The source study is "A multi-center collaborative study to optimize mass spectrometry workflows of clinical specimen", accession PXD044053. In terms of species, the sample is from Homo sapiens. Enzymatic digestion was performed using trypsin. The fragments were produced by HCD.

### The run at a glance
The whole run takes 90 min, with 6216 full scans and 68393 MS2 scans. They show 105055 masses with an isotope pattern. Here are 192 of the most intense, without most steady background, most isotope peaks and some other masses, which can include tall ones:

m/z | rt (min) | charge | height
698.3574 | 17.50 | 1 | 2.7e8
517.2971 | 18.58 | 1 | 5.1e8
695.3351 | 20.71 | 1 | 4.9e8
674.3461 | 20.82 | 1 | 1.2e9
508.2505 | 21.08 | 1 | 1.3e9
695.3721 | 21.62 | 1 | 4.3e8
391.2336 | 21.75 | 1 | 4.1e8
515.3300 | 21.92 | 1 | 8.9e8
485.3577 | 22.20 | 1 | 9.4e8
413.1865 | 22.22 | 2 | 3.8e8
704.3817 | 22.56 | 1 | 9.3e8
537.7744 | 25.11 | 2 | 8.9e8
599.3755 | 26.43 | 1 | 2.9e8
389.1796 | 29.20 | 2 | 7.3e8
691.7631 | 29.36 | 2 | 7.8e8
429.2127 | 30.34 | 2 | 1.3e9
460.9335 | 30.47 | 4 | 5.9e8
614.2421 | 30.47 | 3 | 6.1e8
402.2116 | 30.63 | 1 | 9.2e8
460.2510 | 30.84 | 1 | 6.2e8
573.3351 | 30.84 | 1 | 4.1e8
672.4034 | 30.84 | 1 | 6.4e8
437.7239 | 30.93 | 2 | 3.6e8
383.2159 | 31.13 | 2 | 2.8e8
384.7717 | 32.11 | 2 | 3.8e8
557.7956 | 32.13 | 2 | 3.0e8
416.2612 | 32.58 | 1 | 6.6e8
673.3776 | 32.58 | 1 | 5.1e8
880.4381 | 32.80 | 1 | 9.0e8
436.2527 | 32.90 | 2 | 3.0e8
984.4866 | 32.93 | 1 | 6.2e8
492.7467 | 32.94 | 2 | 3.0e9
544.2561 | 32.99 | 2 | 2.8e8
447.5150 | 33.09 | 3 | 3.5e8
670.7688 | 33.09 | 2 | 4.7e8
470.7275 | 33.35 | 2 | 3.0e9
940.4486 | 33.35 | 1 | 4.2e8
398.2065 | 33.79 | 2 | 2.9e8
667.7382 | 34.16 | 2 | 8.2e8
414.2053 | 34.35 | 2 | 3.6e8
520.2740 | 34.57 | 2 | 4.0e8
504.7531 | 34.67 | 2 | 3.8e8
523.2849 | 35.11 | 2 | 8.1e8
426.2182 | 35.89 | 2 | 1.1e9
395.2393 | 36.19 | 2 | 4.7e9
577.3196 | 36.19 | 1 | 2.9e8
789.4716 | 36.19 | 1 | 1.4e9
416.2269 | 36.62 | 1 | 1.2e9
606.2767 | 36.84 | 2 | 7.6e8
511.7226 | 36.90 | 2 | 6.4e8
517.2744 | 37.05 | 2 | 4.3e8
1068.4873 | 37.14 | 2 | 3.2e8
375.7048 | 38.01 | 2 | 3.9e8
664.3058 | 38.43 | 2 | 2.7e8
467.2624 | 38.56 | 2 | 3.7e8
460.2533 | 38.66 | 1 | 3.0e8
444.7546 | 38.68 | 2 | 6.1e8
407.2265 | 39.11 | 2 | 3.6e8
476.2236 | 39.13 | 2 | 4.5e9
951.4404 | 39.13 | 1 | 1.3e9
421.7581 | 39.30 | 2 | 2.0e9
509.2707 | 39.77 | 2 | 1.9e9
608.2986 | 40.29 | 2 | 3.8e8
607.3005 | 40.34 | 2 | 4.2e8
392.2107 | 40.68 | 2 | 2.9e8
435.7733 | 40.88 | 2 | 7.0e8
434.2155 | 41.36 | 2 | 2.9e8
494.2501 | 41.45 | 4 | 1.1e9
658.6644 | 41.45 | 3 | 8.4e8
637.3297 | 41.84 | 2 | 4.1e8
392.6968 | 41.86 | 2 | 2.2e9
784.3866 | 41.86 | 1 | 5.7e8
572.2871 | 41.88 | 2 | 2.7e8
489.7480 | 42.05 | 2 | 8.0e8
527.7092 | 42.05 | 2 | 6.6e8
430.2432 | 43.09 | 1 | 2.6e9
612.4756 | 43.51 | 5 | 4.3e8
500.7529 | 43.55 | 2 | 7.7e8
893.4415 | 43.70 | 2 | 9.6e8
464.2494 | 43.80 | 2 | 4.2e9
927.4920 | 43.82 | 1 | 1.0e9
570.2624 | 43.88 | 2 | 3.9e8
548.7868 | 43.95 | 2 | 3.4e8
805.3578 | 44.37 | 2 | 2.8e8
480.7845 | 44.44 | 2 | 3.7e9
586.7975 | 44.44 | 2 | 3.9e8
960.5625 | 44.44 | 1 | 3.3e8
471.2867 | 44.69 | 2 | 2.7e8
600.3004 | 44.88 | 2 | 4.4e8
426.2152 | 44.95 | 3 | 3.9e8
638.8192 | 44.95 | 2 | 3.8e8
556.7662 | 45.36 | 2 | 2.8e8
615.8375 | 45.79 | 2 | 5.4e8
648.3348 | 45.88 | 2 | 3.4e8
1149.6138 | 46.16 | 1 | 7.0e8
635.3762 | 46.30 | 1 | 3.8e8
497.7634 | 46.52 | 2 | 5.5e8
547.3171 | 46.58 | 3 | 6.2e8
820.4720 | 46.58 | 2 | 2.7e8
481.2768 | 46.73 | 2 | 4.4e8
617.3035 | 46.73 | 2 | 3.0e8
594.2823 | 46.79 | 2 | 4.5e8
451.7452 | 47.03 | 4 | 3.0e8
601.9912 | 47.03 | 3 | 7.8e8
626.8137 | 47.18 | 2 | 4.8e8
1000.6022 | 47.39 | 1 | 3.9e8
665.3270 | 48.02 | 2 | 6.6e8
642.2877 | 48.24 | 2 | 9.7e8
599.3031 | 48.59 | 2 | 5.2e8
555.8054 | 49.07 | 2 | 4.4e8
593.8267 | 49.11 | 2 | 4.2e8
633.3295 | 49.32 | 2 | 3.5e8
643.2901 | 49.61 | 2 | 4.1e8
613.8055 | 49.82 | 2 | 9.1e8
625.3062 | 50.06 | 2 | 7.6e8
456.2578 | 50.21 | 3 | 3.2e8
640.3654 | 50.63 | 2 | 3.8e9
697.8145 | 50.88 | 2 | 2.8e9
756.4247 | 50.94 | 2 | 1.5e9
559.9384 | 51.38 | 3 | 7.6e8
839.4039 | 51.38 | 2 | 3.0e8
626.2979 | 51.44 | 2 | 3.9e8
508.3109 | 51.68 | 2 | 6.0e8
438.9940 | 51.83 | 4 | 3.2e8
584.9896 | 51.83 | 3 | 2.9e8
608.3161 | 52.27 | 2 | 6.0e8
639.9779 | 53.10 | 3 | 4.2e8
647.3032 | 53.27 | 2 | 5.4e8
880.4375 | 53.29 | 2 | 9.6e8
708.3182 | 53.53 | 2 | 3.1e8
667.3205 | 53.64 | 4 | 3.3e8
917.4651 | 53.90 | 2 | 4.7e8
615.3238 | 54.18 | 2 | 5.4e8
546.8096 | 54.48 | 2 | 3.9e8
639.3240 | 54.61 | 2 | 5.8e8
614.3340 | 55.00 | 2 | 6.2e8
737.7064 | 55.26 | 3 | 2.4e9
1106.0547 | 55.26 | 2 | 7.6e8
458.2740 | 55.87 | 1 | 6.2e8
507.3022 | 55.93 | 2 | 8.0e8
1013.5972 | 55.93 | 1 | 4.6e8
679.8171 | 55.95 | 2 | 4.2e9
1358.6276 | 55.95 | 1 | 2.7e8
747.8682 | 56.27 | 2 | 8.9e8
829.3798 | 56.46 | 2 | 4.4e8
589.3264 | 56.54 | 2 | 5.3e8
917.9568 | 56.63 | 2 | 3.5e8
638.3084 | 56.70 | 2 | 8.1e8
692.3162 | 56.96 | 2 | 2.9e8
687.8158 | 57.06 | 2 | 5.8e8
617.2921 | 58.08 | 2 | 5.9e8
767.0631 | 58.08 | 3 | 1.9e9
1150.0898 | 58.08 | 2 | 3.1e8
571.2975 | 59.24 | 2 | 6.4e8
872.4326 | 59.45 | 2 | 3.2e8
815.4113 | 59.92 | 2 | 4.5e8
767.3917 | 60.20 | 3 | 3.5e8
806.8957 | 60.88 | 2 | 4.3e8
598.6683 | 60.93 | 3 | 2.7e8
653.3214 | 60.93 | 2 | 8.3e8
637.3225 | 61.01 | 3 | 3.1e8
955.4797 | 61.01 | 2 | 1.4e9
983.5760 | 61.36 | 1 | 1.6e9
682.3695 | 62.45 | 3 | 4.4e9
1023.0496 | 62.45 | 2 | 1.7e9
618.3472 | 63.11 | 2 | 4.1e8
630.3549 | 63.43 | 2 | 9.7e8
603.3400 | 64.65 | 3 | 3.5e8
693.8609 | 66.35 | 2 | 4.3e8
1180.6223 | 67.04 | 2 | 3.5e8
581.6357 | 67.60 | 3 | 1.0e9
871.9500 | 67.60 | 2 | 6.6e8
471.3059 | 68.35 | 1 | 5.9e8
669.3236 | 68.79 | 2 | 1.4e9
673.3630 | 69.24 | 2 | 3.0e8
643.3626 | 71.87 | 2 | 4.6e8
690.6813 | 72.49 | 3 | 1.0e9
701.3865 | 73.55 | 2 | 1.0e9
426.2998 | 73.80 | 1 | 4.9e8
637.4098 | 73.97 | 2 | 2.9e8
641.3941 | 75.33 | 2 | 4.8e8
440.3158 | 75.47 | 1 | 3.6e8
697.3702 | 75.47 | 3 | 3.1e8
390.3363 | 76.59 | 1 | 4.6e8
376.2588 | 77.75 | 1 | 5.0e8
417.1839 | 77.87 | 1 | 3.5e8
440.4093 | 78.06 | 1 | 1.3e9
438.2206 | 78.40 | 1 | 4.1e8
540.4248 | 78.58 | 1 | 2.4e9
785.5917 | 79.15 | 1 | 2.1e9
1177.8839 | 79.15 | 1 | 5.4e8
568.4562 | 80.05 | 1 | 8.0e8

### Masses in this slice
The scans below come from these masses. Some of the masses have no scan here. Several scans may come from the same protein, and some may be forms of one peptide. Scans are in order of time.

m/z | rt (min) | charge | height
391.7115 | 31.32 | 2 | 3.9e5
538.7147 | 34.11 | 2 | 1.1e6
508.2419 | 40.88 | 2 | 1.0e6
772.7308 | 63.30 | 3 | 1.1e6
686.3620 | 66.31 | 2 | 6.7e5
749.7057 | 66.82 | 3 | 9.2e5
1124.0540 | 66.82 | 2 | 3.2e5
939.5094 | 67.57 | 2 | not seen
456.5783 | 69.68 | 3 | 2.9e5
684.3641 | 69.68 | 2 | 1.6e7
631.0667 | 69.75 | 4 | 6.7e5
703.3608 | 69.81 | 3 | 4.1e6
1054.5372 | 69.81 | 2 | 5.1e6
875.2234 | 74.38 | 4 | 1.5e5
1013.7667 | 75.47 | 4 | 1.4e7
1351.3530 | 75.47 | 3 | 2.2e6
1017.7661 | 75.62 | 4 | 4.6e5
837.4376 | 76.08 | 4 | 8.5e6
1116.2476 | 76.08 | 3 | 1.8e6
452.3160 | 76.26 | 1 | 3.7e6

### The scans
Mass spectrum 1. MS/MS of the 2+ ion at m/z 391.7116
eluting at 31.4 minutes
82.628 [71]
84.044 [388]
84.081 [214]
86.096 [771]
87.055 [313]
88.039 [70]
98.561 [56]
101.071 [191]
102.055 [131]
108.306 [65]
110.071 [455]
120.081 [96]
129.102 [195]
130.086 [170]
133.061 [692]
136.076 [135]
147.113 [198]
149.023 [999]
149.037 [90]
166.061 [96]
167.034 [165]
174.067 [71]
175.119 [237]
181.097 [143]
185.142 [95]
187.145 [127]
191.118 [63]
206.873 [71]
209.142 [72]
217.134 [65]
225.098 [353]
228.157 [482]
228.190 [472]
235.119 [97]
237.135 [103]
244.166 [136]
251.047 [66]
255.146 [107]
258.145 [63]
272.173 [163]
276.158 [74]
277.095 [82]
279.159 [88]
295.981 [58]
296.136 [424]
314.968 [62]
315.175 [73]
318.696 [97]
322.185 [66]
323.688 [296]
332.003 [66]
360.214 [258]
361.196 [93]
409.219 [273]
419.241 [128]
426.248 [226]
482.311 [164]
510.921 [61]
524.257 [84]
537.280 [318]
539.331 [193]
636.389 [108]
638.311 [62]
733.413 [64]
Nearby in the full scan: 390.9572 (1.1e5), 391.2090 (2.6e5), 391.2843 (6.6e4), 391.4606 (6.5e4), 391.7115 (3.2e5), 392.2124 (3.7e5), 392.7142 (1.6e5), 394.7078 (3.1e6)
Peptide call: SHALQLN
Estimated probability: 0.90
Alternatives: none in contention
Peaks accounted for:
* 84.04 = imm. Q-NH3
* 86.10 = imm. L/I
* 87.06 = imm. N
* 101.07 = imm. Q
* 110.07 = imm. H
* 133.06 = y_1
* 225.10 = b_2
* 296.14 = b_3
* 322.19 = HAL internal
* 409.22 = b_4
* 537.28 = b_5

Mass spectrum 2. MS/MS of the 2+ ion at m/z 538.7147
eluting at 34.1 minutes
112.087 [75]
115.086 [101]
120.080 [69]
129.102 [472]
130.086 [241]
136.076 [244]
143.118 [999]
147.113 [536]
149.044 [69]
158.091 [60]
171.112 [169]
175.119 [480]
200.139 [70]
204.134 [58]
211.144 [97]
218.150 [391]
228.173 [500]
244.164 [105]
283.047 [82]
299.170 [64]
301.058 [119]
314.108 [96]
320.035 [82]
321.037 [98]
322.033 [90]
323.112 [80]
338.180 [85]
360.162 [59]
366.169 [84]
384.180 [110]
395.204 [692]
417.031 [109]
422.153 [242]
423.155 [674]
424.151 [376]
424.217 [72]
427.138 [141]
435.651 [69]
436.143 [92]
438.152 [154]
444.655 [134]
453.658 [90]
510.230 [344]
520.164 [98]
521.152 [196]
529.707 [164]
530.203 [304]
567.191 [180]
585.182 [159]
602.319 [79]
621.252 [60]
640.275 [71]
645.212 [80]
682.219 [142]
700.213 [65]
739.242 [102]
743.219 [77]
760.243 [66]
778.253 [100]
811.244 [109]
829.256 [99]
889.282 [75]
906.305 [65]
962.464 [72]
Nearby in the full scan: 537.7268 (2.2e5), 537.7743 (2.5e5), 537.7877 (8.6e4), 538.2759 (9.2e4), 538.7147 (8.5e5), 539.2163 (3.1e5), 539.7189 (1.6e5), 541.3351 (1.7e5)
Peptide call: GLQDEDGYR, carrying an aluminium ion in place of three protons (+23.958 Da) at an undetermined site
Estimated probability: 0.90
Alternatives: none in contention
Peaks accounted for:
* 112.09 = imm. R-NH3
* 136.08 = imm. Y
* 143.12 = a_2
* 158.09 = y_1-NH3
* 171.11 = b_2
* 175.12 = y_1
* 299.17 = b_3
* 338.18 = y_2
* 395.20 = y_3
* 438.15 = b_4
* 444.66 = y_7-H2O++
* 453.66 = y_7++
* 510.23 = y_4
* 529.71 = prec-H2O++
* 530.20 = prec-NH3++
* 567.19 = b_5
* 621.25 = y_5-H2O
* 682.22 = b_6
* 739.24 = b_7
* 760.24 = y_6-H2O
* 778.25 = y_6
* 889.28 = y_7-NH3
* 906.31 = y_7

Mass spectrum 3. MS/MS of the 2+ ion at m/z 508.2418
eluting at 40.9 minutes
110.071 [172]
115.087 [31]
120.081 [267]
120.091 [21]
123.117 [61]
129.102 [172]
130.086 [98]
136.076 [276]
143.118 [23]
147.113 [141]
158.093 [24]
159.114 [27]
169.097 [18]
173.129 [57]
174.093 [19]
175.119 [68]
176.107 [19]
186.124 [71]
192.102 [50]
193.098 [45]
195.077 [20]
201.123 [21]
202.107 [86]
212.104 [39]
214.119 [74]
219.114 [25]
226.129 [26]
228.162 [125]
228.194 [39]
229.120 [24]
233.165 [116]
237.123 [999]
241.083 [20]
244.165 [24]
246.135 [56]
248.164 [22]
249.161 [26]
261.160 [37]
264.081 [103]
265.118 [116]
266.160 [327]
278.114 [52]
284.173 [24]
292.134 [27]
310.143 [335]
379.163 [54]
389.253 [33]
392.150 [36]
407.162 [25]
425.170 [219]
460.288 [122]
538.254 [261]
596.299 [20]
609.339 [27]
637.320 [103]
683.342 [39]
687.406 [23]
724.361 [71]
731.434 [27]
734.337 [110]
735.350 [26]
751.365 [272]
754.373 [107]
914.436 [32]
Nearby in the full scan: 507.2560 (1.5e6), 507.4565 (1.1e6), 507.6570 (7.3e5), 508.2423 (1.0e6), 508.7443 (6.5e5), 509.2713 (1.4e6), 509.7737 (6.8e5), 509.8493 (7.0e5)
Peptide call: TYNVLDM[+31.9898]K
Estimated probability: 0.90
Alternatives: none in contention
Peaks accounted for:
* 129.10 = y_1-H2O
* 130.09 = y_1-NH3
* 136.08 = imm. Y
* 147.11 = y_1
* 186.12 = NV-CO internal
* 201.12 = LD-CO internal
* 214.12 = NV internal
* 229.12 = LD internal
* 237.12 = a_2
* 265.12 = b_2
* 278.11 = YN internal
* 292.13 = y_2-H2O
* 310.14 = y_2
* 379.16 = b_3
* 392.15 = LDM[+31.9898] internal
* 407.16 = y_3-H2O
* 425.17 = y_3
* 538.25 = y_4
* 637.32 = y_5
* 734.34 = y_6-NH3
* 751.37 = y_6
* 914.44 = y_7

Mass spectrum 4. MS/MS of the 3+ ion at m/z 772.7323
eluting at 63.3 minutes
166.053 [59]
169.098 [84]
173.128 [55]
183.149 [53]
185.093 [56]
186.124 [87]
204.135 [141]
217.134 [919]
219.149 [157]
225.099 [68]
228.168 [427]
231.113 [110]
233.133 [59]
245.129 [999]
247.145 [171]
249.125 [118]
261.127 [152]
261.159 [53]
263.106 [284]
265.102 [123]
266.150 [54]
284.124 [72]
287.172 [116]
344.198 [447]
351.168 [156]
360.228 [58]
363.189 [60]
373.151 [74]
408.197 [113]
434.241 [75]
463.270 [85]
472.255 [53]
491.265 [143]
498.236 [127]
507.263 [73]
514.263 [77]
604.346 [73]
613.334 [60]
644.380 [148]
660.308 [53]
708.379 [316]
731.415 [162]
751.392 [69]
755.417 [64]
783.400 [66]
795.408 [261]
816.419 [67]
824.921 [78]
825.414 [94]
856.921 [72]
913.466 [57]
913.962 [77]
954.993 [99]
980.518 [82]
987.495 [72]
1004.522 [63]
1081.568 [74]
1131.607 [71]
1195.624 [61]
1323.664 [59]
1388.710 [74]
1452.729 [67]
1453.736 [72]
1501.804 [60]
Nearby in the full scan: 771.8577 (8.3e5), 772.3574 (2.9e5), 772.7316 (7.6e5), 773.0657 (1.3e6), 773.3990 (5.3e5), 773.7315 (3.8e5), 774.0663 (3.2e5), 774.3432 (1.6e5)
Peptide call: no confident match

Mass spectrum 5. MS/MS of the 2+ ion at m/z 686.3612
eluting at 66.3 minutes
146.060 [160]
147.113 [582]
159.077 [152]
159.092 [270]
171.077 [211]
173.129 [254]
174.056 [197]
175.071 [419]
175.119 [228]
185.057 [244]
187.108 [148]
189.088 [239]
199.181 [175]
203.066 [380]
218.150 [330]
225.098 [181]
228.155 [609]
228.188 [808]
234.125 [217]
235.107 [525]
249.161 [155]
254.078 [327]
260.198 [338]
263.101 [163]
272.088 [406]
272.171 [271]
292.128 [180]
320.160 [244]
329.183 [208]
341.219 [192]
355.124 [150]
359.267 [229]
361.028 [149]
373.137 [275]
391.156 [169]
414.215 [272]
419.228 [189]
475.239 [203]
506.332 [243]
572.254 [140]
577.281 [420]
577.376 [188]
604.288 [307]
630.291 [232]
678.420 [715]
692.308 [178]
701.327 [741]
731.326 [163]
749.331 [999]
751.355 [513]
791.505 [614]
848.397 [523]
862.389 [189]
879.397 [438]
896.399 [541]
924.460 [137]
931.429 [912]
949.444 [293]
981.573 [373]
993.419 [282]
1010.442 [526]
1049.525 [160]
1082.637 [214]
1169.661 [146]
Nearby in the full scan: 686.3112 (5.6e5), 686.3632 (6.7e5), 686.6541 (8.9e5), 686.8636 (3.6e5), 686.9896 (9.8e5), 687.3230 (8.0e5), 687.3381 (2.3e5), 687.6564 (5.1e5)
Peptide call: DSSTW[+3.9949]LTAFVLK
Estimated probability: 0.90
Alternatives: none in contention
Peaks accounted for:
* 147.11 = y_1
* 159.09 = imm. W
* 175.07 = a_2
* 185.06 = b_2-H2O
* 203.07 = b_2
* 260.20 = y_2
* 272.09 = b_3-H2O
* 320.16 = TAF internal
* 359.27 = y_3
* 373.14 = b_4-H2O
* 419.23 = TAFV internal
* 506.33 = y_4
* 577.38 = y_5
* 678.42 = y_6
* 791.51 = y_7
* 981.57 = y_8
* 1082.64 = y_9
* 1169.66 = y_10

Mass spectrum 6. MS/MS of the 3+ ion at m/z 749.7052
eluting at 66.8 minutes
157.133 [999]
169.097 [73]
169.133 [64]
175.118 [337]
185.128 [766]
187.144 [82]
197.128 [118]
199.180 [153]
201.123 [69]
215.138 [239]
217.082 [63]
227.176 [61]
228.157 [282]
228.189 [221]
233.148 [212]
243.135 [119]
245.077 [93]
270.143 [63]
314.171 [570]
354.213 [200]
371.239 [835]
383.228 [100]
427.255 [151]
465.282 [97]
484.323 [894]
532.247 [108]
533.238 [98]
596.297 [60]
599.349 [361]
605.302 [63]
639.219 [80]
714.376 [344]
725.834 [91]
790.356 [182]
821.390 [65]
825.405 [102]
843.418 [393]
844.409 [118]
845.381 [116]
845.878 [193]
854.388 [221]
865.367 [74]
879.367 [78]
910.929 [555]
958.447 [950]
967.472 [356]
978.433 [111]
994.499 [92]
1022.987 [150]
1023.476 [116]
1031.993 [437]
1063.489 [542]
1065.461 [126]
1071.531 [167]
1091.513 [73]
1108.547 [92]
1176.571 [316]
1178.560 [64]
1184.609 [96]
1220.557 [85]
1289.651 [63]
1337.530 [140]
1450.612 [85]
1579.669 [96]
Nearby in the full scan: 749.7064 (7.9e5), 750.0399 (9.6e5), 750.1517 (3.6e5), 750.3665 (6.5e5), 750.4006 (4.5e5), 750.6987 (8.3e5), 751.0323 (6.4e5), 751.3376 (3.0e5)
Peptide call: ALEILQEEDLIDEDDIPVR and a sodium ion in place of a proton (+21.982 Da), position not fixed by the fragments
Estimated probability: 0.90
Alternatives: none in contention
Peaks accounted for:
* 157.13 = a_2
* 169.13 = PV-CO internal
* 175.12 = y_1
* 185.13 = b_2
* 197.13 = PV internal
* 199.18 = IL-CO internal
* 215.14 = LE-CO internal
* 217.08 = DE-CO internal
* 227.18 = IL internal
* 243.14 = LE internal
* 245.08 = DE internal
* 314.17 = b_3
* 354.21 = y_3-NH3
* 371.24 = y_3
* 427.26 = b_4
* 484.32 = y_4
* 599.35 = y_5
* 714.38 = y_6
* 725.83 = y_12++
* 790.36 = y_13++
* 825.41 = y_7-H2O
* 843.42 = y_7
* 845.38 = y_14-H2O++
* 845.88 = y_14-NH3++
* 854.39 = y_14++
* 910.93 = y_15++
* 958.45 = y_8
* 967.47 = y_16++
* 1022.99 = y_17-H2O++
* 1023.48 = y_17-NH3++
* 1031.99 = y_17++
* 1063.49 = b_9
* 1071.53 = y_9
* 1176.57 = b_10
* 1184.61 = y_10
* 1289.65 = b_11

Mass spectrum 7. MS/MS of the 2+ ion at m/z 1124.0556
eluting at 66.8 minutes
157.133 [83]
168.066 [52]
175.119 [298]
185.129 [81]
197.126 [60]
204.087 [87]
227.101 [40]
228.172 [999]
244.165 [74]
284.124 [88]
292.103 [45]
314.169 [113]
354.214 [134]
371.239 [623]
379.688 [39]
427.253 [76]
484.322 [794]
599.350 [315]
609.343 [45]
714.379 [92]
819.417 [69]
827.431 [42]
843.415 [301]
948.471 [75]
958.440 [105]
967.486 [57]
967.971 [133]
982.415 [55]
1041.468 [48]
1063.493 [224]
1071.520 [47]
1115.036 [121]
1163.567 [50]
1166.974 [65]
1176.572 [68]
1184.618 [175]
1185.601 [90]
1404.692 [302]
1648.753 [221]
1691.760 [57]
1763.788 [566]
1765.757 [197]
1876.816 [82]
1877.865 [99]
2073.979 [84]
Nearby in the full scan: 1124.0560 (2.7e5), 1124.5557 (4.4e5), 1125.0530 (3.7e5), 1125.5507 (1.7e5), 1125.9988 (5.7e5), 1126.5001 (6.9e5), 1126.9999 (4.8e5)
The same neutral mass as scan 6, at another charge and at about the same time. A modification may sit on another residue here, which would move the fragments between the two sites. Shared peaks include scan 6's y_4, y_5, y_6, y_7, y_8, y_9, y_10 and y_16++.
Peptide call: ALEILQEEDLIDEDDIPVR and a sodium ion in place of a proton (+21.982 Da), position not fixed by the fragments
Estimated probability: 0.90
Alternatives: none in contention
Peaks accounted for:
* 157.13 = a_2
* 175.12 = y_1
* 185.13 = b_2
* 197.13 = PV internal
* 314.17 = b_3
* 354.21 = y_3-NH3
* 371.24 = y_3
* 427.25 = b_4
* 484.32 = y_4
* 599.35 = y_5
* 714.38 = y_6
* 819.42 = b_7
* 843.42 = y_7
* 948.47 = b_8
* 958.44 = y_8
* 967.49 = y_16++
* 1063.49 = b_9
* 1071.52 = y_9
* 1115.04 = prec-H2O++
* 1176.57 = b_10
* 1184.62 = y_10
* 1404.69 = b_12
* 1648.75 = b_14
* 1763.79 = b_15

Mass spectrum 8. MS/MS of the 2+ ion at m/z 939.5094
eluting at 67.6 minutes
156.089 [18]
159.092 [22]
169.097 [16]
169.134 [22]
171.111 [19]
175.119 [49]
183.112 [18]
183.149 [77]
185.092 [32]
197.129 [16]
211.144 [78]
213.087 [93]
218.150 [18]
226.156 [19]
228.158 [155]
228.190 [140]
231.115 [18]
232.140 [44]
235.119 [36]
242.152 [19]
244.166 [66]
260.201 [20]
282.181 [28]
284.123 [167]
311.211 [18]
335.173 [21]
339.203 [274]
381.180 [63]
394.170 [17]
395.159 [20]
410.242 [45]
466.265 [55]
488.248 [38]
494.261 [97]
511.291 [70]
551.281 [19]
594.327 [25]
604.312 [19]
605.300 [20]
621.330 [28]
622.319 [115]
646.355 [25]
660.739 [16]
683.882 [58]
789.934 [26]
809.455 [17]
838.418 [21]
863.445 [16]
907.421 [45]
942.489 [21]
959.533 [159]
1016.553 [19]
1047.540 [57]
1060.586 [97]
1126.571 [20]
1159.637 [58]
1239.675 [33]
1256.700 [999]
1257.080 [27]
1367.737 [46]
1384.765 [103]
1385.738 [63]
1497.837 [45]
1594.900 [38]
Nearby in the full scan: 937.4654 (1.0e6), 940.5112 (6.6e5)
Peptide call: PDAPLQPVTPLQLFEGR
Estimated probability: 0.99
Alternatives: none in contention
Peaks accounted for:
* 169.10 = AP internal
* 169.13 = PV-CO internal
* 175.12 = y_1
* 183.15 = PL-CO internal
* 185.09 = a_2
* 197.13 = PV internal
* 211.14 = PL internal
* 213.09 = b_2
* 232.14 = y_2
* 242.15 = LQ internal
* 282.18 = APL internal
* 284.12 = b_3
* 339.20 = PLQ internal
* 381.18 = b_4
* 410.24 = APLQ internal
* 466.27 = a_5
* 494.26 = b_5
* 594.33 = a_6
* 604.31 = b_6-H2O
* 605.30 = b_6-NH3
* 621.33 = y_5
* 622.32 = b_6
* 683.88 = y_12-H2O++
* 942.49 = y_8-NH3
* 959.53 = y_8
* 1016.55 = b_10
* 1060.59 = y_9
* 1159.64 = y_10
* 1239.68 = b_12-H2O
* 1256.70 = y_11
* 1367.74 = y_12-NH3
* 1384.77 = y_12
* 1497.84 = y_13
* 1594.90 = y_14

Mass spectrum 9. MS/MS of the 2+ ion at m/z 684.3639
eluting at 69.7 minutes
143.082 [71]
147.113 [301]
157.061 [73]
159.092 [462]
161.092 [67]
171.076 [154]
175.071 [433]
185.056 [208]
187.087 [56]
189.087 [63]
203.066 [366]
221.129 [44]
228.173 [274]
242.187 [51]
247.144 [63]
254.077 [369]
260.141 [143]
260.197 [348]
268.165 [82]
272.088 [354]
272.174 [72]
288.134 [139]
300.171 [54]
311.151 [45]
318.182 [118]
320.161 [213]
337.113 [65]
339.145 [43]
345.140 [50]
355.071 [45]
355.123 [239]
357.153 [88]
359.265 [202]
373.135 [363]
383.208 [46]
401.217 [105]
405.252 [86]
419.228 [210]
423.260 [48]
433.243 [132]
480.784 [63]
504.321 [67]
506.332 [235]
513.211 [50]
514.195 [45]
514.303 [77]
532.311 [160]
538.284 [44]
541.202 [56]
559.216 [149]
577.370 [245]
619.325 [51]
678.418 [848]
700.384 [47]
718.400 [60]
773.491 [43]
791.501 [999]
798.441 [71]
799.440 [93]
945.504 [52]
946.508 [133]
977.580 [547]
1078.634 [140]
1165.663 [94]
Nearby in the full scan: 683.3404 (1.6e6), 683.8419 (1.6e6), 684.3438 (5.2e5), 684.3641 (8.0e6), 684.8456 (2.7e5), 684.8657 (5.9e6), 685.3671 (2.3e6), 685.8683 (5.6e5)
Compared with scan 5, this peptide measures about 3.99 Da lighter. Shared peaks include that scan's b_2, y_1, y_2, y_3, y_4, y_5, y_6 and y_7. Shifted by that mass: that scan's y_8 to 977.58, y_9 to 1078.63, y_10 to 1165.66.
Peptide call: DSSTWLTAFVLK
Estimated probability: 0.99
Alternatives: none in contention
Peaks accounted for:
* 147.11 = y_1
* 159.09 = imm. W
* 161.09 = ST-CO internal
* 171.08 = ST-H2O internal
* 175.07 = a_2
* 185.06 = b_2-H2O
* 189.09 = ST internal
* 203.07 = b_2
* 242.19 = y_2-H2O
* 247.14 = FV internal
* 260.14 = TW-CO internal
* 260.20 = y_2
* 272.09 = b_3-H2O
* 272.17 = WL-CO internal
* 288.13 = TW internal
* 300.17 = WL internal
* 318.18 = AFV internal
* 320.16 = TAF internal
* 359.27 = y_3
* 373.14 = b_4-H2O
* 383.21 = TWL-H2O internal
* 401.22 = TWL internal
* 419.23 = TAFV internal
* 433.24 = LTAF internal
* 480.78 = y_8-NH3++
* 506.33 = y_4
* 559.22 = b_5-H2O
* 577.37 = y_5
* 678.42 = y_6
* 773.49 = y_7-H2O
* 791.50 = y_7
* 977.58 = y_8
* 1078.63 = y_9
* 1165.66 = y_10

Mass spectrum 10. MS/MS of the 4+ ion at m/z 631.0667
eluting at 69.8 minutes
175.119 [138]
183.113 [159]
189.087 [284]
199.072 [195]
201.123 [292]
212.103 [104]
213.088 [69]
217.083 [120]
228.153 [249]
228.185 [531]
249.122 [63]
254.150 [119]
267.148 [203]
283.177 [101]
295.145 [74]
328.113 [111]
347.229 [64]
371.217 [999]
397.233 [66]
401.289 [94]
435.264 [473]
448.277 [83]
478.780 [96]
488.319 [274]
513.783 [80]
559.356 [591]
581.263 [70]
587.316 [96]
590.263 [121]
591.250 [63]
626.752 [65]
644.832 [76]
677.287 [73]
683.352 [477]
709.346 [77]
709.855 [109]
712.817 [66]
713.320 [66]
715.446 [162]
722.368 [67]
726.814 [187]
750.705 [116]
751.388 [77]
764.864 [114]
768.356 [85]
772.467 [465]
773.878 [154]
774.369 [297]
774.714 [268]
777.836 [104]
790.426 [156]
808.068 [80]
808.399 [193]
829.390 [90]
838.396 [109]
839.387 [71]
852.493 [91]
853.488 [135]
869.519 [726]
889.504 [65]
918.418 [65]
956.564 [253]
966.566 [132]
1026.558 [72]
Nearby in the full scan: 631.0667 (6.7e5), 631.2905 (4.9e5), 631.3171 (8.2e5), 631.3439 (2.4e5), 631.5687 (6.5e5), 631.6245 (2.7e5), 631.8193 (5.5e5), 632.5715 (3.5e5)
Peptide call: VTASDPLDTLGSEGALSPGGVASLLR + a calcium ion in place of two protons (+37.947 Da) (site open)
Estimated probability: 0.40
Alternatives: other (0.60)
Peaks accounted for:
* 175.12 = y_1
* 183.11 = b_2-H2O
* 201.12 = b_2
* 212.10 = PGG internal
* 254.15 = b_3-H2O
* 401.29 = y_3
* 435.26 = y_9++
* 478.78 = y_10++
* 488.32 = y_4
* 559.36 = y_5
* 715.45 = y_7
* 772.47 = y_8
* 852.49 = y_9-NH3
* 869.52 = y_9

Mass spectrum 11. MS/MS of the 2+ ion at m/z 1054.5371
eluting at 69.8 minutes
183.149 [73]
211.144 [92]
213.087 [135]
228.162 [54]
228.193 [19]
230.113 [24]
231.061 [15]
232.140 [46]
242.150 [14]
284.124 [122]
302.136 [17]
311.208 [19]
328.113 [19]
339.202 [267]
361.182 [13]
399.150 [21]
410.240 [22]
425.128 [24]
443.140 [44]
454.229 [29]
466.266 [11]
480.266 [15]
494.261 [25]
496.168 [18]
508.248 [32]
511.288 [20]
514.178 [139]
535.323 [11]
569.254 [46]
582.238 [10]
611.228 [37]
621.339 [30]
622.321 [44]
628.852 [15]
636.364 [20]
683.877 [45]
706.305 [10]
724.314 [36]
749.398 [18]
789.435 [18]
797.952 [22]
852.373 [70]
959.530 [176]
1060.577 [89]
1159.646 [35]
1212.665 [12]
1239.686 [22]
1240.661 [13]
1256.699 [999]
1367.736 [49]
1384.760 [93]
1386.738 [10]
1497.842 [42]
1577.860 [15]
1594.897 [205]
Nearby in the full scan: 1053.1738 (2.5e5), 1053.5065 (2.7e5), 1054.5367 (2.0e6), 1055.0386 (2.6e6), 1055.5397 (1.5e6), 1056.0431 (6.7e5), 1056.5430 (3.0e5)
Compared with scan 8, the neutral mass is about 230.06 Da heavier. The peaks in common include that scan's y_5, y_8, y_9, y_10, y_11, y_12, y_13 and y_14. Shifted by that mass: that scan's b_2 to 443.14 (b_4 here), b_3 to 514.18 (b_5 here), b_4 to 611.23 (b_6 here), b_5 to 724.31 (b_7 here), b_6 to 852.37 (b_8 here).
Peptide call: DDPDAPLQPVTPLQLFEGR
Estimated probability: 0.99
Alternatives: none in contention
Peaks accounted for:
* 183.15 = PL-CO internal
* 211.14 = PL internal
* 213.09 = DP internal
* 231.06 = b_2
* 232.14 = y_2
* 242.15 = LQ internal
* 284.12 = PDA internal
* 328.11 = b_3
* 339.20 = PLQ internal
* 361.18 = y_3
* 399.15 = DPDA internal
* 410.24 = APLQ internal
* 425.13 = b_4-H2O
* 443.14 = b_4
* 494.26 = PDAPL internal
* 496.17 = b_5-H2O
* 508.25 = y_4
* 514.18 = b_5
* 535.32 = PLQPV internal
* 611.23 = b_6
* 621.34 = y_5
* 622.32 = PDAPLQ internal
* 628.85 = y_11++
* 683.88 = y_12-H2O++
* 706.31 = b_7-H2O
* 724.31 = b_7
* 749.40 = y_6
* 789.44 = y_14-NH3++
* 797.95 = y_14++
* 852.37 = b_8
* 959.53 = y_8
* 1060.58 = y_9
* 1159.65 = y_10
* 1256.70 = y_11
* 1367.74 = y_12-NH3
* 1384.76 = y_12
* 1497.84 = y_13
* 1577.86 = y_14-NH3
* 1594.90 = y_14

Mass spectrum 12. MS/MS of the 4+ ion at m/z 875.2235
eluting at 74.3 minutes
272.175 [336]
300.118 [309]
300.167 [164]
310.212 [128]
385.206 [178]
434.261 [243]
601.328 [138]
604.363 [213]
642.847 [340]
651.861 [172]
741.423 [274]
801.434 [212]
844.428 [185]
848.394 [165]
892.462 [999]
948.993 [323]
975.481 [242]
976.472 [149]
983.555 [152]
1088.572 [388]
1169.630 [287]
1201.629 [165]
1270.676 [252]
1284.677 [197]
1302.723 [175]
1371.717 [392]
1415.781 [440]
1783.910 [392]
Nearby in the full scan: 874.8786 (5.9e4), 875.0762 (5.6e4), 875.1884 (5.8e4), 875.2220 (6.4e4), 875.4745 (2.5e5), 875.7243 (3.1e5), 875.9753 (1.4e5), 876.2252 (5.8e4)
Peptide call: VETVDRFQILTLWLPDSLTTWEIHGLSLSK
Estimated probability: 0.90
Alternatives: none in contention
Peaks accounted for:
* 272.18 = LW-CO internal
* 300.12 = PDS internal
* 300.17 = LW internal
* 434.26 = y_4
* 601.33 = b_10++
* 604.36 = y_6
* 642.85 = b_11-H2O++
* 651.86 = b_11++
* 741.42 = y_7
* 801.43 = b_13++
* 892.46 = y_16++
* 948.99 = y_17++
* 975.48 = b_8
* 983.56 = y_9
* 1088.57 = b_9
* 1169.63 = y_10
* 1270.68 = y_11
* 1284.68 = b_11-H2O
* 1302.72 = b_11
* 1371.72 = y_12
* 1415.78 = b_12
* 1783.91 = y_16

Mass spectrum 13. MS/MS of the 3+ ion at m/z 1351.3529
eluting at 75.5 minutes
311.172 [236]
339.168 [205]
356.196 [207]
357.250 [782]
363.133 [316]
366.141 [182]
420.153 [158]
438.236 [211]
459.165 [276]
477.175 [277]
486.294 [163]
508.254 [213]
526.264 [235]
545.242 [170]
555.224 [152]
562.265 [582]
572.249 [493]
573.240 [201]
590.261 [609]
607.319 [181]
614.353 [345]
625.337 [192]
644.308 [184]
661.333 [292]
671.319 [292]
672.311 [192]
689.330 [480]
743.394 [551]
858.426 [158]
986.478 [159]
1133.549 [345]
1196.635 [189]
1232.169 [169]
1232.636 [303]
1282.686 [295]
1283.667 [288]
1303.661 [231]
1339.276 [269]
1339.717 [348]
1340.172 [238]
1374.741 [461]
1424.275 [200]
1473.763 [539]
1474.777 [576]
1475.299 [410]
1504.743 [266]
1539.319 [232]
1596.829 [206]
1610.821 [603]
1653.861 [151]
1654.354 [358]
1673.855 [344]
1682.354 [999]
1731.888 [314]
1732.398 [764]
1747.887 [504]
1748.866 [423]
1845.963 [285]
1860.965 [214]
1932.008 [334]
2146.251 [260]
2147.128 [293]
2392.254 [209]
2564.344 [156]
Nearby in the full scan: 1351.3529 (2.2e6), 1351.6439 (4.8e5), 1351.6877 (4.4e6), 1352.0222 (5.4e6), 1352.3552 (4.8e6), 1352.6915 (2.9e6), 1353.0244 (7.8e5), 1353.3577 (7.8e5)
Peptide call: SM[+15.9949]QGGLVGNDETVALTAFVTIALHHGLAVFQDEGAEPLK
Estimated probability: 0.99
Alternatives: none in contention
Peaks accounted for:
* 356.20 = QGGL internal
* 357.25 = y_3
* 363.13 = b_3
* 420.15 = b_4
* 459.17 = b_5-H2O
* 477.18 = b_5
* 486.29 = y_4
* 526.26 = b_6-CH4SO
* 562.27 = a_6
* 572.25 = b_6-H2O
* 573.24 = b_6-NH3
* 590.26 = b_6
* 614.35 = y_6
* 661.33 = a_7
* 671.32 = b_7-H2O
* 672.31 = b_7-NH3
* 689.33 = b_7
* 743.39 = y_7
* 858.43 = y_8
* 986.48 = y_9
* 1133.55 = y_10
* 1196.64 = y_22++
* 1232.17 = y_23++
* 1232.64 = y_11
* 1282.69 = y_24++
* 1303.66 = y_12
* 1374.74 = y_26++
* 1424.28 = y_27++
* 1473.76 = y_14
* 1474.78 = y_28++
* 1539.32 = y_29++
* 1596.83 = y_30++
* 1610.82 = y_15
* 1653.86 = y_31++
* 1654.35 = y_31++ iso1
* 1673.86 = y_32-NH3++
* 1682.35 = y_32++
* 1731.89 = y_33++
* 1732.40 = y_33++ iso1
* 1747.89 = y_16
* 1860.97 = y_17
* 1932.01 = y_18
* 2392.25 = y_22
* 2564.34 = y_24

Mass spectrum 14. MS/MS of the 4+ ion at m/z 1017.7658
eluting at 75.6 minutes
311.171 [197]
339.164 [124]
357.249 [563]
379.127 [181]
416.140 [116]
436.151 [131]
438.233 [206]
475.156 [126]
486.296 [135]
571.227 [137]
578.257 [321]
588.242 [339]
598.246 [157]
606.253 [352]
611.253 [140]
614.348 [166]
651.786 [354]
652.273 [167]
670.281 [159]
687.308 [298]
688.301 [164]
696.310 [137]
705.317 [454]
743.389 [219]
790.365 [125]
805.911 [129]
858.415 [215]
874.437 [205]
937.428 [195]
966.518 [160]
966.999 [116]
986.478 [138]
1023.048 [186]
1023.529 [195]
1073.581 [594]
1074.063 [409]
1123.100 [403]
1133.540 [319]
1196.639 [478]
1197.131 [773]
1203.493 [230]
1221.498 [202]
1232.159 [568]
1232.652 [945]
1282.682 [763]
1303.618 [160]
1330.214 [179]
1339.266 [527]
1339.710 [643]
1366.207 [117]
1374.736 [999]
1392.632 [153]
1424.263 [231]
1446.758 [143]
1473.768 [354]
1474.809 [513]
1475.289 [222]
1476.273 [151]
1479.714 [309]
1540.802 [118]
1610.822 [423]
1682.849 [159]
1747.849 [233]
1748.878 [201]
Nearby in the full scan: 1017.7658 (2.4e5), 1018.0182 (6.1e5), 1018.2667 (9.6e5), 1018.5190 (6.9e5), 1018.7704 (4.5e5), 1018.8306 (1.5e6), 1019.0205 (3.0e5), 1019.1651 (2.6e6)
Compared with scan 13, this peptide measures about 16.00 Da heavier. The peaks in common include that scan's y_14, y_15, y_22++, y_23++, y_24++, y_26++, y_27++ and y_28++. Shifted by that mass: that scan's b_3 to 379.13, b_4 to 436.15, b_6 to 606.25, b_7 to 705.32.
Peptide call: SM[+31.9898]QGGLVGNDETVALTAFVTIALHHGLAVFQDEGAEPLK
Estimated probability: 0.85
Alternatives: other (0.15)
Peaks accounted for:
* 357.25 = y_3
* 379.13 = b_3
* 416.14 = GNDE internal
* 436.15 = b_4
* 475.16 = b_5-H2O
* 486.30 = y_4
* 578.26 = a_6
* 588.24 = b_6-H2O
* 606.25 = b_6
* 614.35 = y_6
* 687.31 = b_7-H2O
* 688.30 = b_7-NH3
* 705.32 = b_7
* 743.39 = y_7
* 805.91 = y_15++
* 858.42 = y_8
* 874.44 = y_16++
* 966.52 = y_18++
* 986.48 = y_9
* 1023.05 = y_19++
* 1073.58 = y_20++
* 1123.10 = y_21++
* 1133.54 = y_10
* 1196.64 = y_22++
* 1197.13 = y_22++ iso1
* 1203.49 = b_12-H2O
* 1221.50 = b_12
* 1232.16 = y_23++
* 1232.65 = y_23++ iso1
* 1282.68 = y_24++
* 1330.21 = y_25-H2O++
* 1366.21 = y_26-NH3++
* 1374.74 = y_26++
* 1424.26 = y_27++
* 1473.77 = y_14
* 1474.81 = y_28++
* 1610.82 = y_15
* 1747.85 = y_16

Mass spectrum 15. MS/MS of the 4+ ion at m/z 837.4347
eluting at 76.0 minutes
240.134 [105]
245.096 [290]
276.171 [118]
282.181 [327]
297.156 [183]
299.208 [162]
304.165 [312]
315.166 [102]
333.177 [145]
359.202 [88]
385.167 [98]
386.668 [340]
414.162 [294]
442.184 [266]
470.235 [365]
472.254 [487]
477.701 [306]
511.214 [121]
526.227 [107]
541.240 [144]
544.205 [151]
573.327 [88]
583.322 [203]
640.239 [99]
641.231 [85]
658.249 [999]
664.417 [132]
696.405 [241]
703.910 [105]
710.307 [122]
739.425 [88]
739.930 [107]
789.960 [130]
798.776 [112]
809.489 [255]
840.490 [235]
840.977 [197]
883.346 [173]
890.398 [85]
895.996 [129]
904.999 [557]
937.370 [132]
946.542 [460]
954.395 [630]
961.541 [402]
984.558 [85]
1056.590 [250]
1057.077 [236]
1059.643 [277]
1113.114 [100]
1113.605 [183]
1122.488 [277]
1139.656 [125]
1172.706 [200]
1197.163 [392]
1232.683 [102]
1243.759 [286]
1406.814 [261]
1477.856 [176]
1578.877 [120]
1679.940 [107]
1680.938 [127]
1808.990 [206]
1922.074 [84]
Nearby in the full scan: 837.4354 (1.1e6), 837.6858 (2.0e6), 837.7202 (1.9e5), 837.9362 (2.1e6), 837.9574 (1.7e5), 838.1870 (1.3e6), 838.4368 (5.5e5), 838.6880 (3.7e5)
Peptide call: NPSDPM[+15.9949]PQAPALW[+3.9949]IETTAYALLHLLLHEGK
Estimated probability: 0.80
Alternatives: NPSDP[+15.9949]MPQAPALW[+3.9949]IETTAYALLHLLLHEGK (0.05); other (0.15)
The fragments leave the site open.
Peaks accounted for (top candidate):
* 240.13 = APA internal
* 245.10 = PM[+15.9949] internal
* 276.17 = LW[+3.9949]-CO internal
* 282.18 = PAL internal
* 297.16 = PQA internal
* 304.17 = LW[+3.9949] internal
* 315.17 = y_3-H2O
* 333.18 = y_3
* 414.16 = b_4
* 470.24 = y_4
* 472.25 = PALW[+3.9949] internal
* 511.21 = b_5
* 541.24 = PM[+15.9949]PQA internal
* 544.21 = PSDPM[+15.9949] internal
* 583.32 = y_5
* 640.24 = b_6-H2O
* 641.23 = b_6-NH3
* 658.25 = b_6
* 696.41 = y_6
* 703.91 = y_12++
* 739.43 = y_13++
* 739.93 = y_13++ iso1
* 789.96 = y_14++
* 809.49 = y_7
* 890.40 = b_9-CH4SO
* 896.00 = y_16-H2O++
* 905.00 = y_16++
* 937.37 = b_9-NH3
* 946.54 = y_8
* 954.40 = b_9
* 961.54 = y_17++
* 1056.59 = y_18++
* 1059.64 = y_9
* 1113.11 = y_19++
* 1122.49 = b_11
* 1172.71 = y_10
* 1197.16 = y_21++
* 1232.68 = y_22++
* 1243.76 = y_11
* 1406.81 = y_12
* 1477.86 = y_13
* 1679.94 = y_15
* 1680.94 = y_15 iso1
* 1808.99 = y_16
* 1922.07 = y_17

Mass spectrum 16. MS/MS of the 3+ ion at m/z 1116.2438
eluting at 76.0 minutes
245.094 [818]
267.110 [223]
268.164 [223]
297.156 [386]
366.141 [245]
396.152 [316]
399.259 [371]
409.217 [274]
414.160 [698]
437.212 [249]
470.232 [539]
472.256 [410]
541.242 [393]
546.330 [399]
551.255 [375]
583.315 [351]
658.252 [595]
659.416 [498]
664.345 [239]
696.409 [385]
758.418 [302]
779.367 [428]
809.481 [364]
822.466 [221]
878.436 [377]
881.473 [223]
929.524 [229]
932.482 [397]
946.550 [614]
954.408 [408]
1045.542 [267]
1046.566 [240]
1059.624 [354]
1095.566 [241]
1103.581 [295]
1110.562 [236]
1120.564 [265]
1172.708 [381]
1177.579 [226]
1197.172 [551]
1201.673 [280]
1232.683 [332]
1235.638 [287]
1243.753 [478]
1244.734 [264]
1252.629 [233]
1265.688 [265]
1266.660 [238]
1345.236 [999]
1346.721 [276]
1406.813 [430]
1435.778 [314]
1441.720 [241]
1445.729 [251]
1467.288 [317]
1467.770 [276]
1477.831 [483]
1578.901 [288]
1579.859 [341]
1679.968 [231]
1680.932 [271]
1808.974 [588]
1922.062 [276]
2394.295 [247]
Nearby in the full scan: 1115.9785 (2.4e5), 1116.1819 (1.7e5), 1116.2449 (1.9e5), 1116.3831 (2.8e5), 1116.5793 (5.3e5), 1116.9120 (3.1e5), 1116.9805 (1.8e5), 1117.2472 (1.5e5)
Peptide call: NPSDPM[+15.9949]PQAPALW[+3.9949]IETTAYALLHLLLHEGK
Estimated probability: 0.75
Alternatives: NPSDP[+15.9949]MPQAPALW[+3.9949]IETTAYALLHLLLHEGK (0.10); other (0.15)
The fragments leave the site open.
Peaks accounted for (top candidate):
* 245.09 = PM[+15.9949] internal
* 267.11 = HE internal
* 297.16 = PQA internal
* 396.15 = b_4-H2O
* 414.16 = b_4
* 437.21 = LHEG internal
* 470.23 = y_4
* 472.26 = PALW[+3.9949] internal
* 541.24 = PM[+15.9949]PQA internal
* 583.32 = y_5
* 658.25 = b_6
* 696.41 = y_6
* 809.48 = y_7
* 929.52 = y_8-NH3
* 946.55 = y_8
* 954.41 = b_9
* 1059.62 = y_9
* 1110.56 = prec-NH3+++
* 1172.71 = y_10
* 1197.17 = y_21++
* 1232.68 = y_22++
* 1243.75 = y_11
* 1345.24 = y_24++
* 1406.81 = y_12
* 1467.29 = y_26++
* 1477.83 = y_13
* 1578.90 = y_14
* 1679.97 = y_15
* 1808.97 = y_16
* 1922.06 = y_17

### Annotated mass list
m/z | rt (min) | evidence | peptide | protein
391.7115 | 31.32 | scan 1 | SHALQLN | C4A (or a close relative)
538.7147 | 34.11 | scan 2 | GLQDEDGYR and an aluminium ion in place of three protons (+23.958 Da), position not fixed by the fragments | C4A (or a close relative)
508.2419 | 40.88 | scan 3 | TYNVLDM[+31.9898]K | C4A (or a close relative)
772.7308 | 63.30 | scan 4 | unknown | -
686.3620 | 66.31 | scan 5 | DSSTW[+3.9949]LTAFVLK | C4A
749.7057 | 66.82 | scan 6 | ALEILQEEDLIDEDDIPVR, carrying a sodium ion in place of a proton (+21.982 Da) at an undetermined site | C4A (or a close relative)
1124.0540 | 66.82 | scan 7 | ALEILQEEDLIDEDDIPVR with a sodium ion in place of a proton (+21.982 Da); the site is not settled | C4A (or a close relative)
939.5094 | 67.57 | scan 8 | PDAPLQPVTPLQLFEGR | C4A (or a close relative)
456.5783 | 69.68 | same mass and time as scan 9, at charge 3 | DSSTWLTAFVLK | C4A
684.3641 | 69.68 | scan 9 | DSSTWLTAFVLK | C4A
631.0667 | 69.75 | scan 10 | VTASDPLDTLGSEGALSPGGVASLLR, carrying a calcium ion in place of two protons (+37.947 Da) at an undetermined site (only a guess) | C4A (or a close relative), if the peptide is right
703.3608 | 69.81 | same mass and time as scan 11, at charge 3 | DDPDAPLQPVTPLQLFEGR | C4A (or a close relative)
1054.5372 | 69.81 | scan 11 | DDPDAPLQPVTPLQLFEGR | C4A (or a close relative)
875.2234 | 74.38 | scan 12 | VETVDRFQILTLWLPDSLTTWEIHGLSLSK | C4A (or a close relative)
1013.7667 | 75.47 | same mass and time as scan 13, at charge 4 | SM[+15.9949]QGGLVGNDETVALTAFVTIALHHGLAVFQDEGAEPLK | C4A (or a close relative)
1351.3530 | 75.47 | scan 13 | SM[+15.9949]QGGLVGNDETVALTAFVTIALHHGLAVFQDEGAEPLK | C4A (or a close relative)
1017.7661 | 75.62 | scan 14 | SM[+31.9898]QGGLVGNDETVALTAFVTIALHHGLAVFQDEGAEPLK | C4A (or a close relative)
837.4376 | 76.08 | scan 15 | NPSDPM[+15.9949]PQAPALW[+3.9949]IETTAYALLHLLLHEGK (site uncertain) | C4A (or a close relative)
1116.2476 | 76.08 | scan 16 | NPSDPM[+15.9949]PQAPALW[+3.9949]IETTAYALLHLLLHEGK (site uncertain) | C4A (or a close relative)
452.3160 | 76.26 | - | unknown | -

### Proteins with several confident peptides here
- Scans 1, 2, 3, 5, 6, 7, 8, 9, 11, 12, 13, 14, 15 and 16: 10 peptides of Complement C4-A (C4A, P0C0L4). These scans cover residues 757-775, 786-815, 1073-1084, 1127-1165, 1249-1278, 1341-1347, 1383-1390, 1429-1447 and 1605-1613 of its 1744 residues. 9 of the peptides could also come from a close relative. Scan 10 may belong here too.